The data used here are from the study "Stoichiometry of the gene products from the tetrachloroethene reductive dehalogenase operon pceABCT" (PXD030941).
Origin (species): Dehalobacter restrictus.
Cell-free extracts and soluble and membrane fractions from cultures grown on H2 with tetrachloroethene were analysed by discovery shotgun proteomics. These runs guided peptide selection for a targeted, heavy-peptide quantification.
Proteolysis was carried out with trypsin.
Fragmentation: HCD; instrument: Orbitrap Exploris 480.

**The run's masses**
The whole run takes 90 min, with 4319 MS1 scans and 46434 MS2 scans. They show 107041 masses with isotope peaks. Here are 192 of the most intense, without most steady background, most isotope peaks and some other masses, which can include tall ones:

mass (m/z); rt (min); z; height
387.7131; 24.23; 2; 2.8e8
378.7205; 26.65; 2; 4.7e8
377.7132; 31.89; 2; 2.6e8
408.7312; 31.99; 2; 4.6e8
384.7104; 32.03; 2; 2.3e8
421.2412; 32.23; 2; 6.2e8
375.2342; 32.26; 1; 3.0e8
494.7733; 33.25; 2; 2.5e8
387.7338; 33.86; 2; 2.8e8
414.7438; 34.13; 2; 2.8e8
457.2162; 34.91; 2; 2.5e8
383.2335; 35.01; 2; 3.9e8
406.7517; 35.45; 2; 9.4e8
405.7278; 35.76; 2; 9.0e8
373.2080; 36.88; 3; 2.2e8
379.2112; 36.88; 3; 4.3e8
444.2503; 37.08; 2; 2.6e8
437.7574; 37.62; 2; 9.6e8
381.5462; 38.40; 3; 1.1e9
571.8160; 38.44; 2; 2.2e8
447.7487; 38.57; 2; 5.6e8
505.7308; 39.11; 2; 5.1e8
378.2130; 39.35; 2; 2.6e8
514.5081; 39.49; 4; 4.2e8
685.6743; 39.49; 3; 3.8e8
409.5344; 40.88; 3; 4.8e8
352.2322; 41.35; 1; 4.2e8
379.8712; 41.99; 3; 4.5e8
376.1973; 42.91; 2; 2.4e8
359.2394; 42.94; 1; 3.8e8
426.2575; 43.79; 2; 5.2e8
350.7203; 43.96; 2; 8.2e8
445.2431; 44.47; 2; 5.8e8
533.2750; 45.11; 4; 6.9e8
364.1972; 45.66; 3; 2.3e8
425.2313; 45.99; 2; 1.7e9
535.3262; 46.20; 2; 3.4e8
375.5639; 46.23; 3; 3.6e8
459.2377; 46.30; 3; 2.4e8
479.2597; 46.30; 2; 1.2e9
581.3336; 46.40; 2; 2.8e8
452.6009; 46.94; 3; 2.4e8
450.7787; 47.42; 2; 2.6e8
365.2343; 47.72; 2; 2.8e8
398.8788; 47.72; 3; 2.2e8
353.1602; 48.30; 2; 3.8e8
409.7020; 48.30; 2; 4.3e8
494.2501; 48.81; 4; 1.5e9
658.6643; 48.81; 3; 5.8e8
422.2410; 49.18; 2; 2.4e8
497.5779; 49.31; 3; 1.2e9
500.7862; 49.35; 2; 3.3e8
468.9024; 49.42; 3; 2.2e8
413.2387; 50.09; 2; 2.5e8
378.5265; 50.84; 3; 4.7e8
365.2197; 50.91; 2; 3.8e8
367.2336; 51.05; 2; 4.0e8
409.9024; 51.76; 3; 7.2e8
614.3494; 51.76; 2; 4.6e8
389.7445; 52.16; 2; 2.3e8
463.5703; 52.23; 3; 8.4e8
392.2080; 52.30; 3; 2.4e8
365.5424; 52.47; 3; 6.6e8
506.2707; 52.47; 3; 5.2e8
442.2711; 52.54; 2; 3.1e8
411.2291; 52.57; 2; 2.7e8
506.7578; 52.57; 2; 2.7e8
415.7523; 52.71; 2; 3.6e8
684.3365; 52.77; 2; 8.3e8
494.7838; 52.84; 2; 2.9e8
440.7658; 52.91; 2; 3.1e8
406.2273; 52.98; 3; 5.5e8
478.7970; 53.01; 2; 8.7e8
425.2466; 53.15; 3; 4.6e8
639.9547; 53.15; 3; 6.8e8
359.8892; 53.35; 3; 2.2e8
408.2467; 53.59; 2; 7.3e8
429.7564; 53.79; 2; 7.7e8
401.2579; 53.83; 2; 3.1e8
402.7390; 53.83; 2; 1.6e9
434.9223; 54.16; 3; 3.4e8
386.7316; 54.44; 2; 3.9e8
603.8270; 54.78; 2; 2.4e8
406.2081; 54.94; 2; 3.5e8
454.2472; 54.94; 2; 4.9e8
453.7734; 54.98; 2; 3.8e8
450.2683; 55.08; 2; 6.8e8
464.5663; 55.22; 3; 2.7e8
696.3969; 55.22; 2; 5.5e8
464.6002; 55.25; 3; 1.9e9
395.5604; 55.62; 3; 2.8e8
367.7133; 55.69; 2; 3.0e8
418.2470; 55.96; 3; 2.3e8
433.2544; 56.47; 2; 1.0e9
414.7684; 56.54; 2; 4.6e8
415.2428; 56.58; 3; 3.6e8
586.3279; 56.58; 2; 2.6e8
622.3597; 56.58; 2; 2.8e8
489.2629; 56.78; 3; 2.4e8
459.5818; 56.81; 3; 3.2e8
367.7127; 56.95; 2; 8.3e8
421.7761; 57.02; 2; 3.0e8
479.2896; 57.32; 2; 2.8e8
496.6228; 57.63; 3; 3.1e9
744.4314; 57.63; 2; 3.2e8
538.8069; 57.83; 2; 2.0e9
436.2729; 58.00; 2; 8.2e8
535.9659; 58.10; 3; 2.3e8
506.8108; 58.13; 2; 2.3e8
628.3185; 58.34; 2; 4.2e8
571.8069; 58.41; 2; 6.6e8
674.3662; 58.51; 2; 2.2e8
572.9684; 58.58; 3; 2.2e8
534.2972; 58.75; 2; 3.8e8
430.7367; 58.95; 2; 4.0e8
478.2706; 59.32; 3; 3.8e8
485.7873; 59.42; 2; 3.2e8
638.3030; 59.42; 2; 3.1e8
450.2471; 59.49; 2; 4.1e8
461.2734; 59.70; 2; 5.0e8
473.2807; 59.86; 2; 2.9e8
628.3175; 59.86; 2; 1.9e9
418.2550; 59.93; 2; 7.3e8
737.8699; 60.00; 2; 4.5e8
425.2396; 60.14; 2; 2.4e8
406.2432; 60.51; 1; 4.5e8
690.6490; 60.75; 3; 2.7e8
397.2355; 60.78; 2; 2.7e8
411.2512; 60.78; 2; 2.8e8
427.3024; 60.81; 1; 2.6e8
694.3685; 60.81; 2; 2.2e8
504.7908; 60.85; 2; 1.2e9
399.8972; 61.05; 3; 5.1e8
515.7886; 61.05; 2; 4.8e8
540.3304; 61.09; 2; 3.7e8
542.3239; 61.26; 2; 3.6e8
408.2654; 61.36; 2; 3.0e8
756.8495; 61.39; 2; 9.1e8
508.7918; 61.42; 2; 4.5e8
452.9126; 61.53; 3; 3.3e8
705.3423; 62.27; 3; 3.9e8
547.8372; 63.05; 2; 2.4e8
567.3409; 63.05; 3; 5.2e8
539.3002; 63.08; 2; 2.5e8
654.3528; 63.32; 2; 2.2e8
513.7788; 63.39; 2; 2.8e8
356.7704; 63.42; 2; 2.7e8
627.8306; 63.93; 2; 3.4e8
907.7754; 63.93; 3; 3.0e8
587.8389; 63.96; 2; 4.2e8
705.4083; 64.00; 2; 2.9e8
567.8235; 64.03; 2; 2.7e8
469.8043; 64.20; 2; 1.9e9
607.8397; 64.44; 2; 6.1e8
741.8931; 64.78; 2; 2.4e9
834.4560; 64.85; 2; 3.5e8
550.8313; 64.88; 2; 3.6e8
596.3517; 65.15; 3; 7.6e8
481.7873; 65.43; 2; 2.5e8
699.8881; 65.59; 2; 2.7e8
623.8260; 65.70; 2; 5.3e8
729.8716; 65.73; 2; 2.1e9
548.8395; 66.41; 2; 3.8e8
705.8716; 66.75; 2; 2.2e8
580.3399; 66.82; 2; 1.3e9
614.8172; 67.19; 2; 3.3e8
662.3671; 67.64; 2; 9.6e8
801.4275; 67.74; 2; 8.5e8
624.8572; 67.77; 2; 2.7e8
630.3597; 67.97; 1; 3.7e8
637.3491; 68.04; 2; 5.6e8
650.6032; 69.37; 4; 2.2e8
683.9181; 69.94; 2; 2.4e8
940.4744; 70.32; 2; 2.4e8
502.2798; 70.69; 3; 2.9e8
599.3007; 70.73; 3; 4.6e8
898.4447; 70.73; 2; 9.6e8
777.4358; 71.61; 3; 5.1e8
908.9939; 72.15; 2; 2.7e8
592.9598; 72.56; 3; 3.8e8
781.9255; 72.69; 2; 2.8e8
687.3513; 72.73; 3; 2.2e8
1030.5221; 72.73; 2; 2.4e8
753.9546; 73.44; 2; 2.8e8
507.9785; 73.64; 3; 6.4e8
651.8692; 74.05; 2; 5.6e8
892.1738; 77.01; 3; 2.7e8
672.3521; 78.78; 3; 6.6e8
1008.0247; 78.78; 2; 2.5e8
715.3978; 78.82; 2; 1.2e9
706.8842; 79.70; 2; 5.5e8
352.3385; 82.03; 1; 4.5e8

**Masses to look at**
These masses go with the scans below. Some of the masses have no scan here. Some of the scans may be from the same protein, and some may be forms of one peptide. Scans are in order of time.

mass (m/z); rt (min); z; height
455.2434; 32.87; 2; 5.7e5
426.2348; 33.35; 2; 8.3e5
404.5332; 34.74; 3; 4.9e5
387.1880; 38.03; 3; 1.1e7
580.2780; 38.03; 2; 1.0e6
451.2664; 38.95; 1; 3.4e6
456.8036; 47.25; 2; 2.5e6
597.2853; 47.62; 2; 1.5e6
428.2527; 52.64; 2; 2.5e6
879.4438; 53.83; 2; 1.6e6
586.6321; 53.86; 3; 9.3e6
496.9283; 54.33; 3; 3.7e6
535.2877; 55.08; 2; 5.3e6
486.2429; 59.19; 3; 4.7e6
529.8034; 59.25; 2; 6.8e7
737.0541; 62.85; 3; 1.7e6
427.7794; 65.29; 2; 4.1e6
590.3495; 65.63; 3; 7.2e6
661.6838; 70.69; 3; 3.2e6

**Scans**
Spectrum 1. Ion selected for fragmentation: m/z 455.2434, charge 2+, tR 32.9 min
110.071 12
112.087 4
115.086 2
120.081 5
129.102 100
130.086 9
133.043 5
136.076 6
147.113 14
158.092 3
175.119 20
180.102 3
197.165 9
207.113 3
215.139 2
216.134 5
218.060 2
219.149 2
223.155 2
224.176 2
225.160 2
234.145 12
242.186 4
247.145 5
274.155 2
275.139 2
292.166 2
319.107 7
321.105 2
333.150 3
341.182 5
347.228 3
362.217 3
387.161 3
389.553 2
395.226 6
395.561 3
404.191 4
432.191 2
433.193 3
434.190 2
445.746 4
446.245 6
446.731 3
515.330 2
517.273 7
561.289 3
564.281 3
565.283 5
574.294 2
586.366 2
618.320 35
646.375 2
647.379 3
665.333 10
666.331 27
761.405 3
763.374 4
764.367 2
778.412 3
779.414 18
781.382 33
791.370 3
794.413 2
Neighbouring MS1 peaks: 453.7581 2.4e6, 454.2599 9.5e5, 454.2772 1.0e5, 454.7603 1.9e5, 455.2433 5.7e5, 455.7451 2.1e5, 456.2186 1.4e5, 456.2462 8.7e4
Likeliest peptide: no peptide assigned

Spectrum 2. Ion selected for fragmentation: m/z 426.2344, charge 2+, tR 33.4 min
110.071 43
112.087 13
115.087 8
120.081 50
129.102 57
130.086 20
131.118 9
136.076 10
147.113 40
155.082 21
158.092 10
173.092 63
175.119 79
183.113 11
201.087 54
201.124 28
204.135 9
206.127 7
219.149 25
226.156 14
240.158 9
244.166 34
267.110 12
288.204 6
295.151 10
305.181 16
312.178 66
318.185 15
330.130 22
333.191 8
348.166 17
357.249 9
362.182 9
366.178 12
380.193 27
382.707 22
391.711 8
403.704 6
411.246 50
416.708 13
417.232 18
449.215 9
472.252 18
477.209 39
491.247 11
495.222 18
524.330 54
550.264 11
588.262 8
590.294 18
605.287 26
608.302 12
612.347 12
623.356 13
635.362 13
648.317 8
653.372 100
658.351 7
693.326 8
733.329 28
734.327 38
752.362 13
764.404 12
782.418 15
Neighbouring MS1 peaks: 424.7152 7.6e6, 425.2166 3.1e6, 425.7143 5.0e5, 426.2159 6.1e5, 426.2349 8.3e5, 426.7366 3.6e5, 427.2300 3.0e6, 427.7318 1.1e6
Likeliest peptide: EVHEIPK
Assignment confidence: almost certain
What each peak is: y1 at 147.113; y2 at 244.166; y3 at 357.249; y5 at 623.356; y5(2+) at 312.178; b3 at 366.178; b4 at 495.222; b5 at 608.302; y1-H2O at 129.102; y1-NH3 at 130.086; y2-H2O at 226.156; b3-H2O at 348.166; b4-H2O at 477.209; b5-H2O at 590.294; a2 at 201.124; p-H2O(2+) at 417.232; internal-HEI-H2O at 362.182; internal-HEI at 380.193; immonium H at 110.071
Another precursor seems to contribute: AEELVHR, 2+, precursor 427.23. Ions: y1 at 175.119; b2 at 201.087; b3 at 330.130; y3 at 411.246; y4 at 524.330; y5 at 653.372; y6 at 782.418

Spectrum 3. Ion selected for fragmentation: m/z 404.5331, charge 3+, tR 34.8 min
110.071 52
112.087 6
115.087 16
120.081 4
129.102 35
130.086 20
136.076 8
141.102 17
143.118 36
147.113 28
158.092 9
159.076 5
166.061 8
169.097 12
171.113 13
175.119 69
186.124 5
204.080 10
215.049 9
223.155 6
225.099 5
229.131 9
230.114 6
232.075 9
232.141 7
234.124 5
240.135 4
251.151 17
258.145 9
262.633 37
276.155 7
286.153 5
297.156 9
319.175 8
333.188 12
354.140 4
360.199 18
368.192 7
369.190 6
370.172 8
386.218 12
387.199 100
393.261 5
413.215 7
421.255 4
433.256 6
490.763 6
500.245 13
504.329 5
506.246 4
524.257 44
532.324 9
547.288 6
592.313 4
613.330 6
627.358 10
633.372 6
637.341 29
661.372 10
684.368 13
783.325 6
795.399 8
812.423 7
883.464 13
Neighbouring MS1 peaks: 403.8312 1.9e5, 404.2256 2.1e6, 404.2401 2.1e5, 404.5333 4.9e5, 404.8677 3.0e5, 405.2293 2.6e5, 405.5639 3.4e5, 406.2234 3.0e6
Likeliest peptide: AC(+57.02)PAQAISHEK
Assignment confidence: almost certain
What each peak is: y1 at 147.113; y2 at 276.155; y3 at 413.215; y4 at 500.245; y5 at 613.330; y6 at 684.368; y7 at 812.423; y8 at 883.464; y9(2+) at 490.763; b2 at 232.075; y1-H2O at 129.102; y1-NH3 at 130.086; y2-H2O at 258.145; y7-NH3 at 795.399; a2 at 204.080; internal-PAQ at 297.156; internal-SHE at 354.140; internal-PAQA at 368.192; immonium H at 110.071

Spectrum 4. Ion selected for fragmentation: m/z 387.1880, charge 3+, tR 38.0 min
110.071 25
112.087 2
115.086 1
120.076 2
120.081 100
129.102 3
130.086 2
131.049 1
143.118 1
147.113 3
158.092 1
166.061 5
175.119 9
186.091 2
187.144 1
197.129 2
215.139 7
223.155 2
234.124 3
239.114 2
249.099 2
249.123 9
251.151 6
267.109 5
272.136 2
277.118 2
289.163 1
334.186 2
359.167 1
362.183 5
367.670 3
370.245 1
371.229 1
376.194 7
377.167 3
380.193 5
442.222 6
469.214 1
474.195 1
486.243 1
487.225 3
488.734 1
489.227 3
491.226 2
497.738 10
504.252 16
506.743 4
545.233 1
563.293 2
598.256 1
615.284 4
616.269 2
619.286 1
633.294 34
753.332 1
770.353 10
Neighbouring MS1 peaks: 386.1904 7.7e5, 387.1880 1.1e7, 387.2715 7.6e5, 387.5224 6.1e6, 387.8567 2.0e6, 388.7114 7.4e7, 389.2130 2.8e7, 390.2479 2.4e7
Likeliest peptide: FEIHEQSNR
Assignment confidence: almost certain
What each peak is: y1 at 175.119; y2 at 289.163; y3 at 376.194; y4 at 504.252; y5 at 633.294; y6 at 770.353; y7(2+) at 442.222; y8(2+) at 506.743; b2 at 277.118; y1-NH3 at 158.092; y2-NH3 at 272.136; y3-NH3 at 359.167; y4-H2O at 486.243; y4-NH3 at 487.225; y5-H2O at 615.284; y5-NH3 at 616.269; y6-NH3 at 753.332; y6-NH3(2+) at 377.167; y8-H2O(2+) at 497.738; a2 at 249.123; internal-IH-CO at 223.155; internal-HE-CO at 239.114; internal-HE-H2O at 249.099; internal-IH at 251.151; internal-HE at 267.109; internal-EIH-H2O at 362.183; internal-EIH at 380.193; immonium H at 110.071; immonium R-NH3 at 112.087; immonium F at 120.081

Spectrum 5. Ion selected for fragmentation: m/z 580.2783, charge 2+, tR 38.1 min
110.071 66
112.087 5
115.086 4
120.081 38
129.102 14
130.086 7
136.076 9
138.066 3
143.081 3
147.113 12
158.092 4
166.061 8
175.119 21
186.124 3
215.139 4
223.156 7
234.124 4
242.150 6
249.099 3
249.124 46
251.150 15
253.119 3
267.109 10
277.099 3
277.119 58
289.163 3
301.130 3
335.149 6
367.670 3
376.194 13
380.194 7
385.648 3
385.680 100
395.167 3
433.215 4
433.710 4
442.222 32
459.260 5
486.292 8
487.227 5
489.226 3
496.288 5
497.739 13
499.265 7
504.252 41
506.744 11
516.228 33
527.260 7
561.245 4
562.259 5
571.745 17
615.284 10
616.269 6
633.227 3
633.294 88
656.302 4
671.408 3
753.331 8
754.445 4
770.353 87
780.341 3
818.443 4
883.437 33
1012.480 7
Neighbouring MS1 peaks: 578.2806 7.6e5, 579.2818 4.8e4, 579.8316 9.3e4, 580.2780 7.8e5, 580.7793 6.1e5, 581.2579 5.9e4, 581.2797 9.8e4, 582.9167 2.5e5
The same neutral mass as scan 4, in a different charge state and at about the same time. Recurring here: scan 4's y1, y2, y3, y4, y5, y6, y7(2+) and y8(2+).
Likeliest peptide: FEIHEQSNR
Assignment confidence: almost certain
What each peak is: y1 at 175.119; y2 at 289.163; y3 at 376.194; y4 at 504.252; y5 at 633.294; y6 at 770.353; y6(2+) at 385.680; y7 at 883.437; y7(2+) at 442.222; y8 at 1012.480; y8(2+) at 506.744; b2 at 277.119; b4 at 527.260; b5 at 656.302; y1-NH3 at 158.092; y4-NH3 at 487.227; y5-H2O at 615.284; y5-NH3 at 616.269; y6-NH3 at 753.331; y7-H2O(2+) at 433.215; y7-NH3(2+) at 433.710; y8-H2O(2+) at 497.739; a2 at 249.124; a4 at 499.265; internal-IH-CO at 223.156; internal-HE-H2O at 249.099; internal-IH at 251.150; internal-HE at 267.109; internal-EIH at 380.194; internal-HEQ at 395.167; immonium H at 110.071; immonium R-NH3 at 112.087; immonium F at 120.081

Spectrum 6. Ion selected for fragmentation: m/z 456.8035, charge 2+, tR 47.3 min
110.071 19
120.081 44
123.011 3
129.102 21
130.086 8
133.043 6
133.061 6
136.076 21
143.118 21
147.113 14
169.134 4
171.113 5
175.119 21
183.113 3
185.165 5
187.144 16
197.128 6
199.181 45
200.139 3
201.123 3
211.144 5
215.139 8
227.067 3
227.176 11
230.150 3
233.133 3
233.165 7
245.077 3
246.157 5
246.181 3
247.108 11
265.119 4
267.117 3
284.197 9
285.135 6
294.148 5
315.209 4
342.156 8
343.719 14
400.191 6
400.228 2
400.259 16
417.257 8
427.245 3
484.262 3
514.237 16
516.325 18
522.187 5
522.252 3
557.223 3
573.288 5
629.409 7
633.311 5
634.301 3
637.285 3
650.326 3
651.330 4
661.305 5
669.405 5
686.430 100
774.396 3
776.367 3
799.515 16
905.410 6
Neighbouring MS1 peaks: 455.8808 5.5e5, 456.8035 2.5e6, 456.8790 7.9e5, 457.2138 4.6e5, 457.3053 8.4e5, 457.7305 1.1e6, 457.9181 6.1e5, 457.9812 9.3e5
Likeliest peptide: LLGLVNKR
Assignment confidence: almost certain
What each peak is: y1 at 175.119; y3 at 417.257; y4 at 516.325; y5 at 629.409; y5(2+) at 315.209; y6 at 686.430; y6(2+) at 343.719; y7 at 799.515; y7(2+) at 400.259; b2 at 227.176; b3 at 284.197; y3-NH3 at 400.228; y6-NH3 at 669.405; a2 at 199.181; internal-LG-CO at 143.118; internal-LG at 171.113
Another precursor seems to contribute: RQDNFADEVM(+15.99)K, 3+, precursor 456.88. Ions: y1 at 147.113; y2 at 294.148; b3 at 400.191; b4 at 514.237; y5 at 637.285; b5 at 661.305

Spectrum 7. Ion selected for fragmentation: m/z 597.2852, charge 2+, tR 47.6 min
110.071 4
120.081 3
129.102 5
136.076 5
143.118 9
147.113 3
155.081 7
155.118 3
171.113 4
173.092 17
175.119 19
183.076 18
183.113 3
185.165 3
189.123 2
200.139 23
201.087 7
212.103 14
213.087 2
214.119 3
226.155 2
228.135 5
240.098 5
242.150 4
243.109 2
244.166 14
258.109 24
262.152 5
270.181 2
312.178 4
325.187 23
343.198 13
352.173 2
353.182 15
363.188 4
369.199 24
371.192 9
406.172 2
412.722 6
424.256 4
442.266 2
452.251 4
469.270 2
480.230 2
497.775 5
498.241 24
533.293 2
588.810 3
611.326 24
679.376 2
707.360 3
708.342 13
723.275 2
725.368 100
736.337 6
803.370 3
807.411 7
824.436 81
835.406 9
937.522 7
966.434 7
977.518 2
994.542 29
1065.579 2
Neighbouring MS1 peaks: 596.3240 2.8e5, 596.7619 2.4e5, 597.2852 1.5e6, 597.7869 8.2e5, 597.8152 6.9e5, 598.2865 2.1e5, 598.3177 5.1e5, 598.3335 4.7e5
Likeliest peptide: NIYNQMADPK
Assignment confidence: highly likely
What each peak is: y1 at 147.113; y2 at 244.166; y7 at 803.370; y8 at 966.434; b2 at 228.135; y1-H2O at 129.102; y2-H2O at 226.155; a2 at 200.139; immonium Y at 136.076
Another precursor seems to contribute: EAGLVNLEGHR, 2+, precursor 597.82. Ions: y1 at 175.119; b2 at 201.087; b3 at 258.109; y2 at 312.178; y3 at 369.199; b4 at 371.192; y4 at 498.241; y5 at 611.326; y6 at 725.368; y7 at 824.436; y8 at 937.522; y9 at 994.542; y10 at 1065.579

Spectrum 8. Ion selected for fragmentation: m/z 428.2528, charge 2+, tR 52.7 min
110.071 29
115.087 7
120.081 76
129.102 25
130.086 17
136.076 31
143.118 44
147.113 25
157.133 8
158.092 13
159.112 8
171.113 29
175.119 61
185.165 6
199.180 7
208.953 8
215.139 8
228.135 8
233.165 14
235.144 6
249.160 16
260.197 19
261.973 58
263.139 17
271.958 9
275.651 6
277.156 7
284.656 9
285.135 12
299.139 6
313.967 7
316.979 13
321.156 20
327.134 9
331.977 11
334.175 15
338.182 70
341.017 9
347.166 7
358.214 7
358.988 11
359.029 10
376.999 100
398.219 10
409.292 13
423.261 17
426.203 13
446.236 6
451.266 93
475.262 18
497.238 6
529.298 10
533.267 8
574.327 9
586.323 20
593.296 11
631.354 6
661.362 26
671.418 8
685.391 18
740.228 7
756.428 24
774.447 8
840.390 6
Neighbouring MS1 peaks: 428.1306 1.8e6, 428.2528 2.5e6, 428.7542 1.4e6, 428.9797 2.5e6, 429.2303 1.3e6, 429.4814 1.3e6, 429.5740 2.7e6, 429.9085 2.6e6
Likeliest peptide: VAVYYLK
Assignment confidence: almost certain
What each peak is: y1 at 147.113; y2 at 260.197; y3 at 423.261; y4 at 586.323; y5 at 685.391; y6 at 756.428; b2 at 171.113; y1-H2O at 129.102; y1-NH3 at 130.086; a2 at 143.118; internal-AVY at 334.175; internal-VYY at 426.203; internal-AVYY at 497.238; immonium Y at 136.076
Another precursor seems to contribute: LFHPEDTVISVGDRK, 4+, precursor 428.98. Ions: b3 at 398.219; y4 at 475.262; y5 at 574.327; y6 at 661.362; y7 at 774.447; b7 at 840.390

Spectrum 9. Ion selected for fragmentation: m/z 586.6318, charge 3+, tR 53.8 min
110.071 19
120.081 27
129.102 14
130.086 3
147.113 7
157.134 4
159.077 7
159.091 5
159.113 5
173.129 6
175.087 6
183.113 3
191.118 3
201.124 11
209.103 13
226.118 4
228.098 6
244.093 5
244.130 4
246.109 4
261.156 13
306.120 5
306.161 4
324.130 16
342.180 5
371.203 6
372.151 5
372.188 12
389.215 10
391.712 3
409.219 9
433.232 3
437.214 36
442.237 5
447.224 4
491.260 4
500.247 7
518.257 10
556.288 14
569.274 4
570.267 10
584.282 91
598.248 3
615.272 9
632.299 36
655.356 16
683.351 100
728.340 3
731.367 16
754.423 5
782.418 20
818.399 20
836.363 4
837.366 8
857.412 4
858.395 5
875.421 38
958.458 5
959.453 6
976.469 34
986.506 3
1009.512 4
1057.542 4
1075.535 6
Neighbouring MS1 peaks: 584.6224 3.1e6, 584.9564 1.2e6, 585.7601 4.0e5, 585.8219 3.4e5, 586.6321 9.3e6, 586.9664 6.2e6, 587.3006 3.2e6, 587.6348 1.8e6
Likeliest peptide: HADIFVVTGSVNEQNK
Assignment confidence: almost certain
What each peak is: y1 at 147.113; y2 at 261.156; y3 at 389.215; y4 at 518.257; y5 at 632.299; y6 at 731.367; y7 at 818.399; y8 at 875.421; y9 at 976.469; y10 at 1075.535; b2 at 209.103; b3 at 324.130; b4 at 437.214; b5 at 584.282; b6 at 683.351; b6(2+) at 342.180; b7 at 782.418; b7(2+) at 391.712; b8(2+) at 442.237; y1-H2O at 129.102; y1-NH3 at 130.086; y2-NH3 at 244.130; y3-H2O at 371.203; y3-NH3 at 372.188; y4-H2O at 500.247; y5-NH3 at 615.272; y8-H2O at 857.412; y8-NH3 at 858.395; y9-H2O at 958.458; b3-H2O at 306.120; b8-H2O(2+) at 433.232; b10-H2O at 1009.512; a4 at 409.219; a5 at 556.288; a6 at 655.356; a7 at 754.423; internal-TG at 159.077; internal-VT-CO at 173.129; internal-VT-H2O at 183.113; internal-VT at 201.124; internal-TGS-H2O at 228.098; internal-NE at 244.093; internal-TGS at 246.109; internal-NEQ at 372.151; internal-ADIF at 447.224; immonium H at 110.071; immonium F at 120.081

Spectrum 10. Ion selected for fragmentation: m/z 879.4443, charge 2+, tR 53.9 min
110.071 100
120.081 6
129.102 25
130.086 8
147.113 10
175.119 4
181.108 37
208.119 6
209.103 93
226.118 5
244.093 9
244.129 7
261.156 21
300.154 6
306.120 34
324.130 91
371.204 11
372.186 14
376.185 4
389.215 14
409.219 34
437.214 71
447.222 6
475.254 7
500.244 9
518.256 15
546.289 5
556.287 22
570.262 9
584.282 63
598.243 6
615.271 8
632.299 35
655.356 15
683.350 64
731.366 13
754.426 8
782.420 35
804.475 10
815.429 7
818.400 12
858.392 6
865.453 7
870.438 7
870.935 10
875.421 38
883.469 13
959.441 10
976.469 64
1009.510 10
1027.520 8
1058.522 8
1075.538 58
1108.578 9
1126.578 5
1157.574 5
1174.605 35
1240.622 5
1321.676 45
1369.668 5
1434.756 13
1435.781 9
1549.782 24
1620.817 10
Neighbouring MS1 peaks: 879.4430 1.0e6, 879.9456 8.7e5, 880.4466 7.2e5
The same neutral mass as scan 9, at another charge and at about the same time. The peaks in common include scan 9's y3, y4, y5, y6, y7, y8, y9 and y10.
Likeliest peptide: HADIFVVTGSVNEQNK
Assignment confidence: almost certain
What each peak is: y1 at 147.113; y2 at 261.156; y3 at 389.215; y4 at 518.256; y5 at 632.299; y6 at 731.366; y7 at 818.400; y8 at 875.421; y9 at 976.469; y10 at 1075.538; y11 at 1174.605; y12 at 1321.676; y13 at 1434.756; y14 at 1549.782; y15 at 1620.817; b2 at 209.103; b3 at 324.130; b4 at 437.214; b5 at 584.282; b6 at 683.350; b7 at 782.420; b8 at 883.469; b10 at 1027.520; b12 at 1240.622; b13 at 1369.668; y1-H2O at 129.102; y1-NH3 at 130.086; y2-NH3 at 244.129; y3-H2O at 371.204; y3-NH3 at 372.186; y4-H2O at 500.244; y5-NH3 at 615.271; y8-NH3 at 858.392; y9-NH3 at 959.441; y11-NH3 at 1157.574; b3-H2O at 306.120; b8-H2O at 865.453; b10-H2O at 1009.510; b11-H2O at 1108.578; a2 at 181.108; a4 at 409.219; a5 at 556.287; a6 at 655.356; a7 at 754.426; p-H2O(2+) at 870.438; p-NH3(2+) at 870.935; internal-NE at 244.093; internal-ADI at 300.154; internal-DIF at 376.185; internal-ADIF at 447.222; internal-DIFV at 475.254; immonium H at 110.071; immonium F at 120.081

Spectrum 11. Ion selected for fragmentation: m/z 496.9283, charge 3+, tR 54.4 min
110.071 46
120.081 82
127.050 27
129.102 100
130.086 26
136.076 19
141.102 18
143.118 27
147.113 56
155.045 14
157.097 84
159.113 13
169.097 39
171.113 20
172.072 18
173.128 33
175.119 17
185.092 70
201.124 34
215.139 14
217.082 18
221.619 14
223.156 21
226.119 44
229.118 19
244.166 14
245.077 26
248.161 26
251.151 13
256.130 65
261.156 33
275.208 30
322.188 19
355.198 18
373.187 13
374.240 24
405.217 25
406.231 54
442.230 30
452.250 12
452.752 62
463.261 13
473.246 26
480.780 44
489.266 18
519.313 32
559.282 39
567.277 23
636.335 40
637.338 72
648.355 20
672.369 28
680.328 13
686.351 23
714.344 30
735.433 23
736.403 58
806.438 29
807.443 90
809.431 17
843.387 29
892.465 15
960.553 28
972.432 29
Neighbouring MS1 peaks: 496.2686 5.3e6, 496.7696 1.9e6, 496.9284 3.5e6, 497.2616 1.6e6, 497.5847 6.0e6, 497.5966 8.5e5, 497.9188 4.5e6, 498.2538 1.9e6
Likeliest peptide: GNDELPQFVVDKK
Assignment confidence: highly likely
What each peak is: y1 at 147.113; y2 at 275.208; y8 at 960.553; y8(2+) at 480.780; b2 at 172.072; y1-H2O at 129.102; y1-NH3 at 130.086; b2-NH3 at 155.045; immonium F at 120.081

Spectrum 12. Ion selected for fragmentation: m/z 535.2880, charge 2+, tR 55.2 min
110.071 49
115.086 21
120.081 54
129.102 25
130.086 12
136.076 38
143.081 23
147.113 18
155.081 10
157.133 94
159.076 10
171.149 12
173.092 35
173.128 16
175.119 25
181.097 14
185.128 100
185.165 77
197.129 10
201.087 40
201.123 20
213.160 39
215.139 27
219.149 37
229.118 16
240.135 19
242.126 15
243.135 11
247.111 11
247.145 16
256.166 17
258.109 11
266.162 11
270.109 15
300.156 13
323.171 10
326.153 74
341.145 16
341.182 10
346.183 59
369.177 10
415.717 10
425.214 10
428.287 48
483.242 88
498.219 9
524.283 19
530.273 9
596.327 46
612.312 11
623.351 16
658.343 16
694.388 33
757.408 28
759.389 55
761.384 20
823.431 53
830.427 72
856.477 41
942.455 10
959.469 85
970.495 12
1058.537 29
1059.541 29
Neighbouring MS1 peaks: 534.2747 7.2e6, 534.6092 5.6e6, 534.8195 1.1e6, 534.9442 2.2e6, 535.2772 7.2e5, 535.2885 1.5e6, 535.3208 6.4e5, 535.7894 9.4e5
Likeliest peptide: VFEAVVSYR
Assignment confidence: almost certain
What each peak is: y1 at 175.119; y3 at 425.214; y4 at 524.283; y5 at 623.351; y6 at 694.388; y7 at 823.431; y8 at 970.495; b2 at 247.145; a2 at 219.149; immonium F at 120.081; immonium Y at 136.076
Another precursor seems to contribute: IAAEGTVEAYIHGGGR, 3+, precursor 534.27. Ions: b2 at 185.128; b3 at 256.166; y4 at 346.183; y5 at 483.242; y6 at 596.327; y7 at 759.389; y8 at 830.427; y9 at 959.469; y10 at 1058.537

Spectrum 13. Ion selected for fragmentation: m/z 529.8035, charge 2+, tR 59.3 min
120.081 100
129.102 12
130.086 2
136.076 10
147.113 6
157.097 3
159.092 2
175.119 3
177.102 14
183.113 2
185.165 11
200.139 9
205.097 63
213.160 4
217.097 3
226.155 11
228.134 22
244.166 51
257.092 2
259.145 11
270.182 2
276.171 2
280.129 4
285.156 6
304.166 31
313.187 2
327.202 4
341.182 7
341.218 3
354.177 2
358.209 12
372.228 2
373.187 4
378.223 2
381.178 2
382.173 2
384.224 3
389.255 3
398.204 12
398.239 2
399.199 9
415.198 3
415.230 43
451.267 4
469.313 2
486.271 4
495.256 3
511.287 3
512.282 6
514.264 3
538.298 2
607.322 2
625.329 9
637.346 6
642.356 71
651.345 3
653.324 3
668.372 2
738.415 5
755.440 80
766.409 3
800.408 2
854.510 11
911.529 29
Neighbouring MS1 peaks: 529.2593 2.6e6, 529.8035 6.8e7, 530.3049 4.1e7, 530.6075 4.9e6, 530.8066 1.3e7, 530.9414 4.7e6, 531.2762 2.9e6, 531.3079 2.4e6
Likeliest peptide: FGVLNIGNPK
Assignment confidence: almost certain
What each peak is: y1 at 147.113; y2 at 244.166; y3 at 358.209; y4 at 415.230; y6 at 642.356; y7 at 755.440; y7(2+) at 378.223; y8 at 854.510; y9 at 911.529; b2 at 205.097; b3 at 304.166; y1-H2O at 129.102; y1-NH3 at 130.086; y2-H2O at 226.155; y3-NH3 at 341.182; y4-NH3 at 398.204; y5-NH3 at 511.287; y6-NH3 at 625.329; y7-NH3 at 738.415; b5-NH3 at 514.264; a2 at 177.102; a3 at 276.171; internal-GV at 157.097; internal-VL-CO at 185.165; internal-LN-CO at 200.139; internal-VL at 213.160; internal-LN at 228.134; internal-GVL at 270.182; internal-NIG at 285.156; internal-VLN at 327.202; internal-LNI at 341.218; internal-GVLN at 384.224; internal-LNIG at 398.239; internal-NIGN at 399.199; immonium F at 120.081

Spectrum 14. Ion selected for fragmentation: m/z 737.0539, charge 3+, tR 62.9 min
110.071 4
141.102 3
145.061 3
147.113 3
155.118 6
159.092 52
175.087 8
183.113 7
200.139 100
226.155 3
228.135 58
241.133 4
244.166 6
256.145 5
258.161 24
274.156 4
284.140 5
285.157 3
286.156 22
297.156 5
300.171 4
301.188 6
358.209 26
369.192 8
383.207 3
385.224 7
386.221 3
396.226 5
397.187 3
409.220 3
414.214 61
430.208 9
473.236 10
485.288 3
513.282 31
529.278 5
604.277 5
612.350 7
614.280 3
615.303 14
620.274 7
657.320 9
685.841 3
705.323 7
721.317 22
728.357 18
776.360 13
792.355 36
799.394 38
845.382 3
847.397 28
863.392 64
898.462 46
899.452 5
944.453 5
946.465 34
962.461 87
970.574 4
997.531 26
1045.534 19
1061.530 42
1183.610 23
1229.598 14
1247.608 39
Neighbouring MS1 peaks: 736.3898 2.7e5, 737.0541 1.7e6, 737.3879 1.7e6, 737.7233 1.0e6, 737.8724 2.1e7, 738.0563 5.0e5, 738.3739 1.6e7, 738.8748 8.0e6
Likeliest peptide: none found

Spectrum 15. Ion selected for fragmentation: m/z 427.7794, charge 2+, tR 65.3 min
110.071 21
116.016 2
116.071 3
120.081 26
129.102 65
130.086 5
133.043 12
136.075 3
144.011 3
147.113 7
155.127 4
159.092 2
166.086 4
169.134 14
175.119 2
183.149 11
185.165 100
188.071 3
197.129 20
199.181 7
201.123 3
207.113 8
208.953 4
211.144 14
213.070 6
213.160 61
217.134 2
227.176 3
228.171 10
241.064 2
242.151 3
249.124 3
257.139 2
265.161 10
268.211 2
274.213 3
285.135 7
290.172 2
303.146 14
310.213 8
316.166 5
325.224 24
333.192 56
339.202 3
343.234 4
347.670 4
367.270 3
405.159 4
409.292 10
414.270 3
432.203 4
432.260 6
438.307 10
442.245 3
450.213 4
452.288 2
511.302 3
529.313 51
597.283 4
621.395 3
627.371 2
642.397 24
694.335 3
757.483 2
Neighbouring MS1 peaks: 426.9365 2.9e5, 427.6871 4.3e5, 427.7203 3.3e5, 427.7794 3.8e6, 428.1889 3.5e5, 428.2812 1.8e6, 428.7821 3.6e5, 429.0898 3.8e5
Likeliest peptide: VIIPVKW
Assignment confidence: more likely than not
What each peak is: y2 at 333.192; y3 at 432.260; y4 at 529.313; y4(2+) at 265.161; y5 at 642.397; b2 at 213.160; y2-NH3 at 316.166; y4-H2O at 511.302; a2 at 185.165; internal-PV-CO at 169.134; internal-IP-CO at 183.149; internal-PV at 197.129; internal-II-CO at 199.181; internal-IP at 211.144; internal-II at 227.176; internal-VK at 228.171; internal-IPV at 310.213; internal-PVK at 325.224; internal-IPVK at 438.307; immonium W at 159.092

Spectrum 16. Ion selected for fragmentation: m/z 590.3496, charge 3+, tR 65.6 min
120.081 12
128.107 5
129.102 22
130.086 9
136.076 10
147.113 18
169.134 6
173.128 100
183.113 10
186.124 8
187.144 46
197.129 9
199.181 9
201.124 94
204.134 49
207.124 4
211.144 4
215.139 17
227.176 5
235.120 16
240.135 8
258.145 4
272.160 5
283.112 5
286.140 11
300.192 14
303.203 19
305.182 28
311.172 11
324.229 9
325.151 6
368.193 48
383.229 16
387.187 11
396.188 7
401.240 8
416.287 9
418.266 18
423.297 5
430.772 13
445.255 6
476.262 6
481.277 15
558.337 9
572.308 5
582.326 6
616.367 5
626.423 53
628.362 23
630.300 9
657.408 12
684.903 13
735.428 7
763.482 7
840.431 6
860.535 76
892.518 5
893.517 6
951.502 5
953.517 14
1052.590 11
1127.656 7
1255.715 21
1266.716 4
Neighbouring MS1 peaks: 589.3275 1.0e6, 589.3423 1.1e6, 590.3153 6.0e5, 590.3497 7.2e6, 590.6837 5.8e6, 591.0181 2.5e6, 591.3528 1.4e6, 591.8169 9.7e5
Likeliest peptide: unidentified

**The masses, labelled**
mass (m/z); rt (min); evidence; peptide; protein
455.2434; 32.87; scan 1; unlabelled; -
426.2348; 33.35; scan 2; EVHEIPK; Spore gernimation protein (A0A857DK32)
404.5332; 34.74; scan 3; AC(+57.02)PAQAISHEK; -
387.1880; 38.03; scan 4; FEIHEQSNR; Flagellar biosynthesis protein FlaG (A0A857DIU3)
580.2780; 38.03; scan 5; FEIHEQSNR; Flagellar biosynthesis protein FlaG (A0A857DIU3)
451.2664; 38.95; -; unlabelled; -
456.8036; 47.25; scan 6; LLGLVNKR; Flagellar biosynthesis protein FlaG (A0A857DIU3)
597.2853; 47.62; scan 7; NIYNQMADPK; nuoB
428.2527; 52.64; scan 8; VAVYYLK; Spore gernimation protein (A0A857DK32)
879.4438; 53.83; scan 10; HADIFVVTGSVNEQNK; nuoB
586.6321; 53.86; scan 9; HADIFVVTGSVNEQNK; nuoB
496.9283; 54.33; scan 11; GNDELPQFVVDKK; Flagellar biosynthesis protein FlaG (A0A857DIU3)
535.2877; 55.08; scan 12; VFEAVVSYR; Spore gernimation protein (A0A857DK32)
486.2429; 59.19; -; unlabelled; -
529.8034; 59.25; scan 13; FGVLNIGNPK; nuoB
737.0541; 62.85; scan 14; unlabelled; -
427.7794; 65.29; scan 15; VIIPVKW (uncertain); Spore gernimation protein (A0A857DK32), if the peptide is right
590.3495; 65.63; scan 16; unlabelled; -
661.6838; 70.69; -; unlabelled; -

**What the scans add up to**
- Scans 2, 8 and 12: 3 peptides of Spore gernimation protein (GQ588_10090, A0A857DK32). These scans cover residues 46-52, 63-69 and 209-217 of its 281 residues. Scan 15 may belong here too.
- Scans 4, 5, 6 and 11: 3 peptides of Flagellar biosynthesis protein FlaG (GQ588_11680, A0A857DIU3). These scans cover residues 28-40, 65-72 and 75-83 of its 124 residues.
- Scans 7, 9, 10 and 13: 3 peptides of NADH-quinone oxidoreductase subunit NuoB (nuoB, A0A857DID2). These scans cover residues 38-63 and 68-77 of its 145 residues.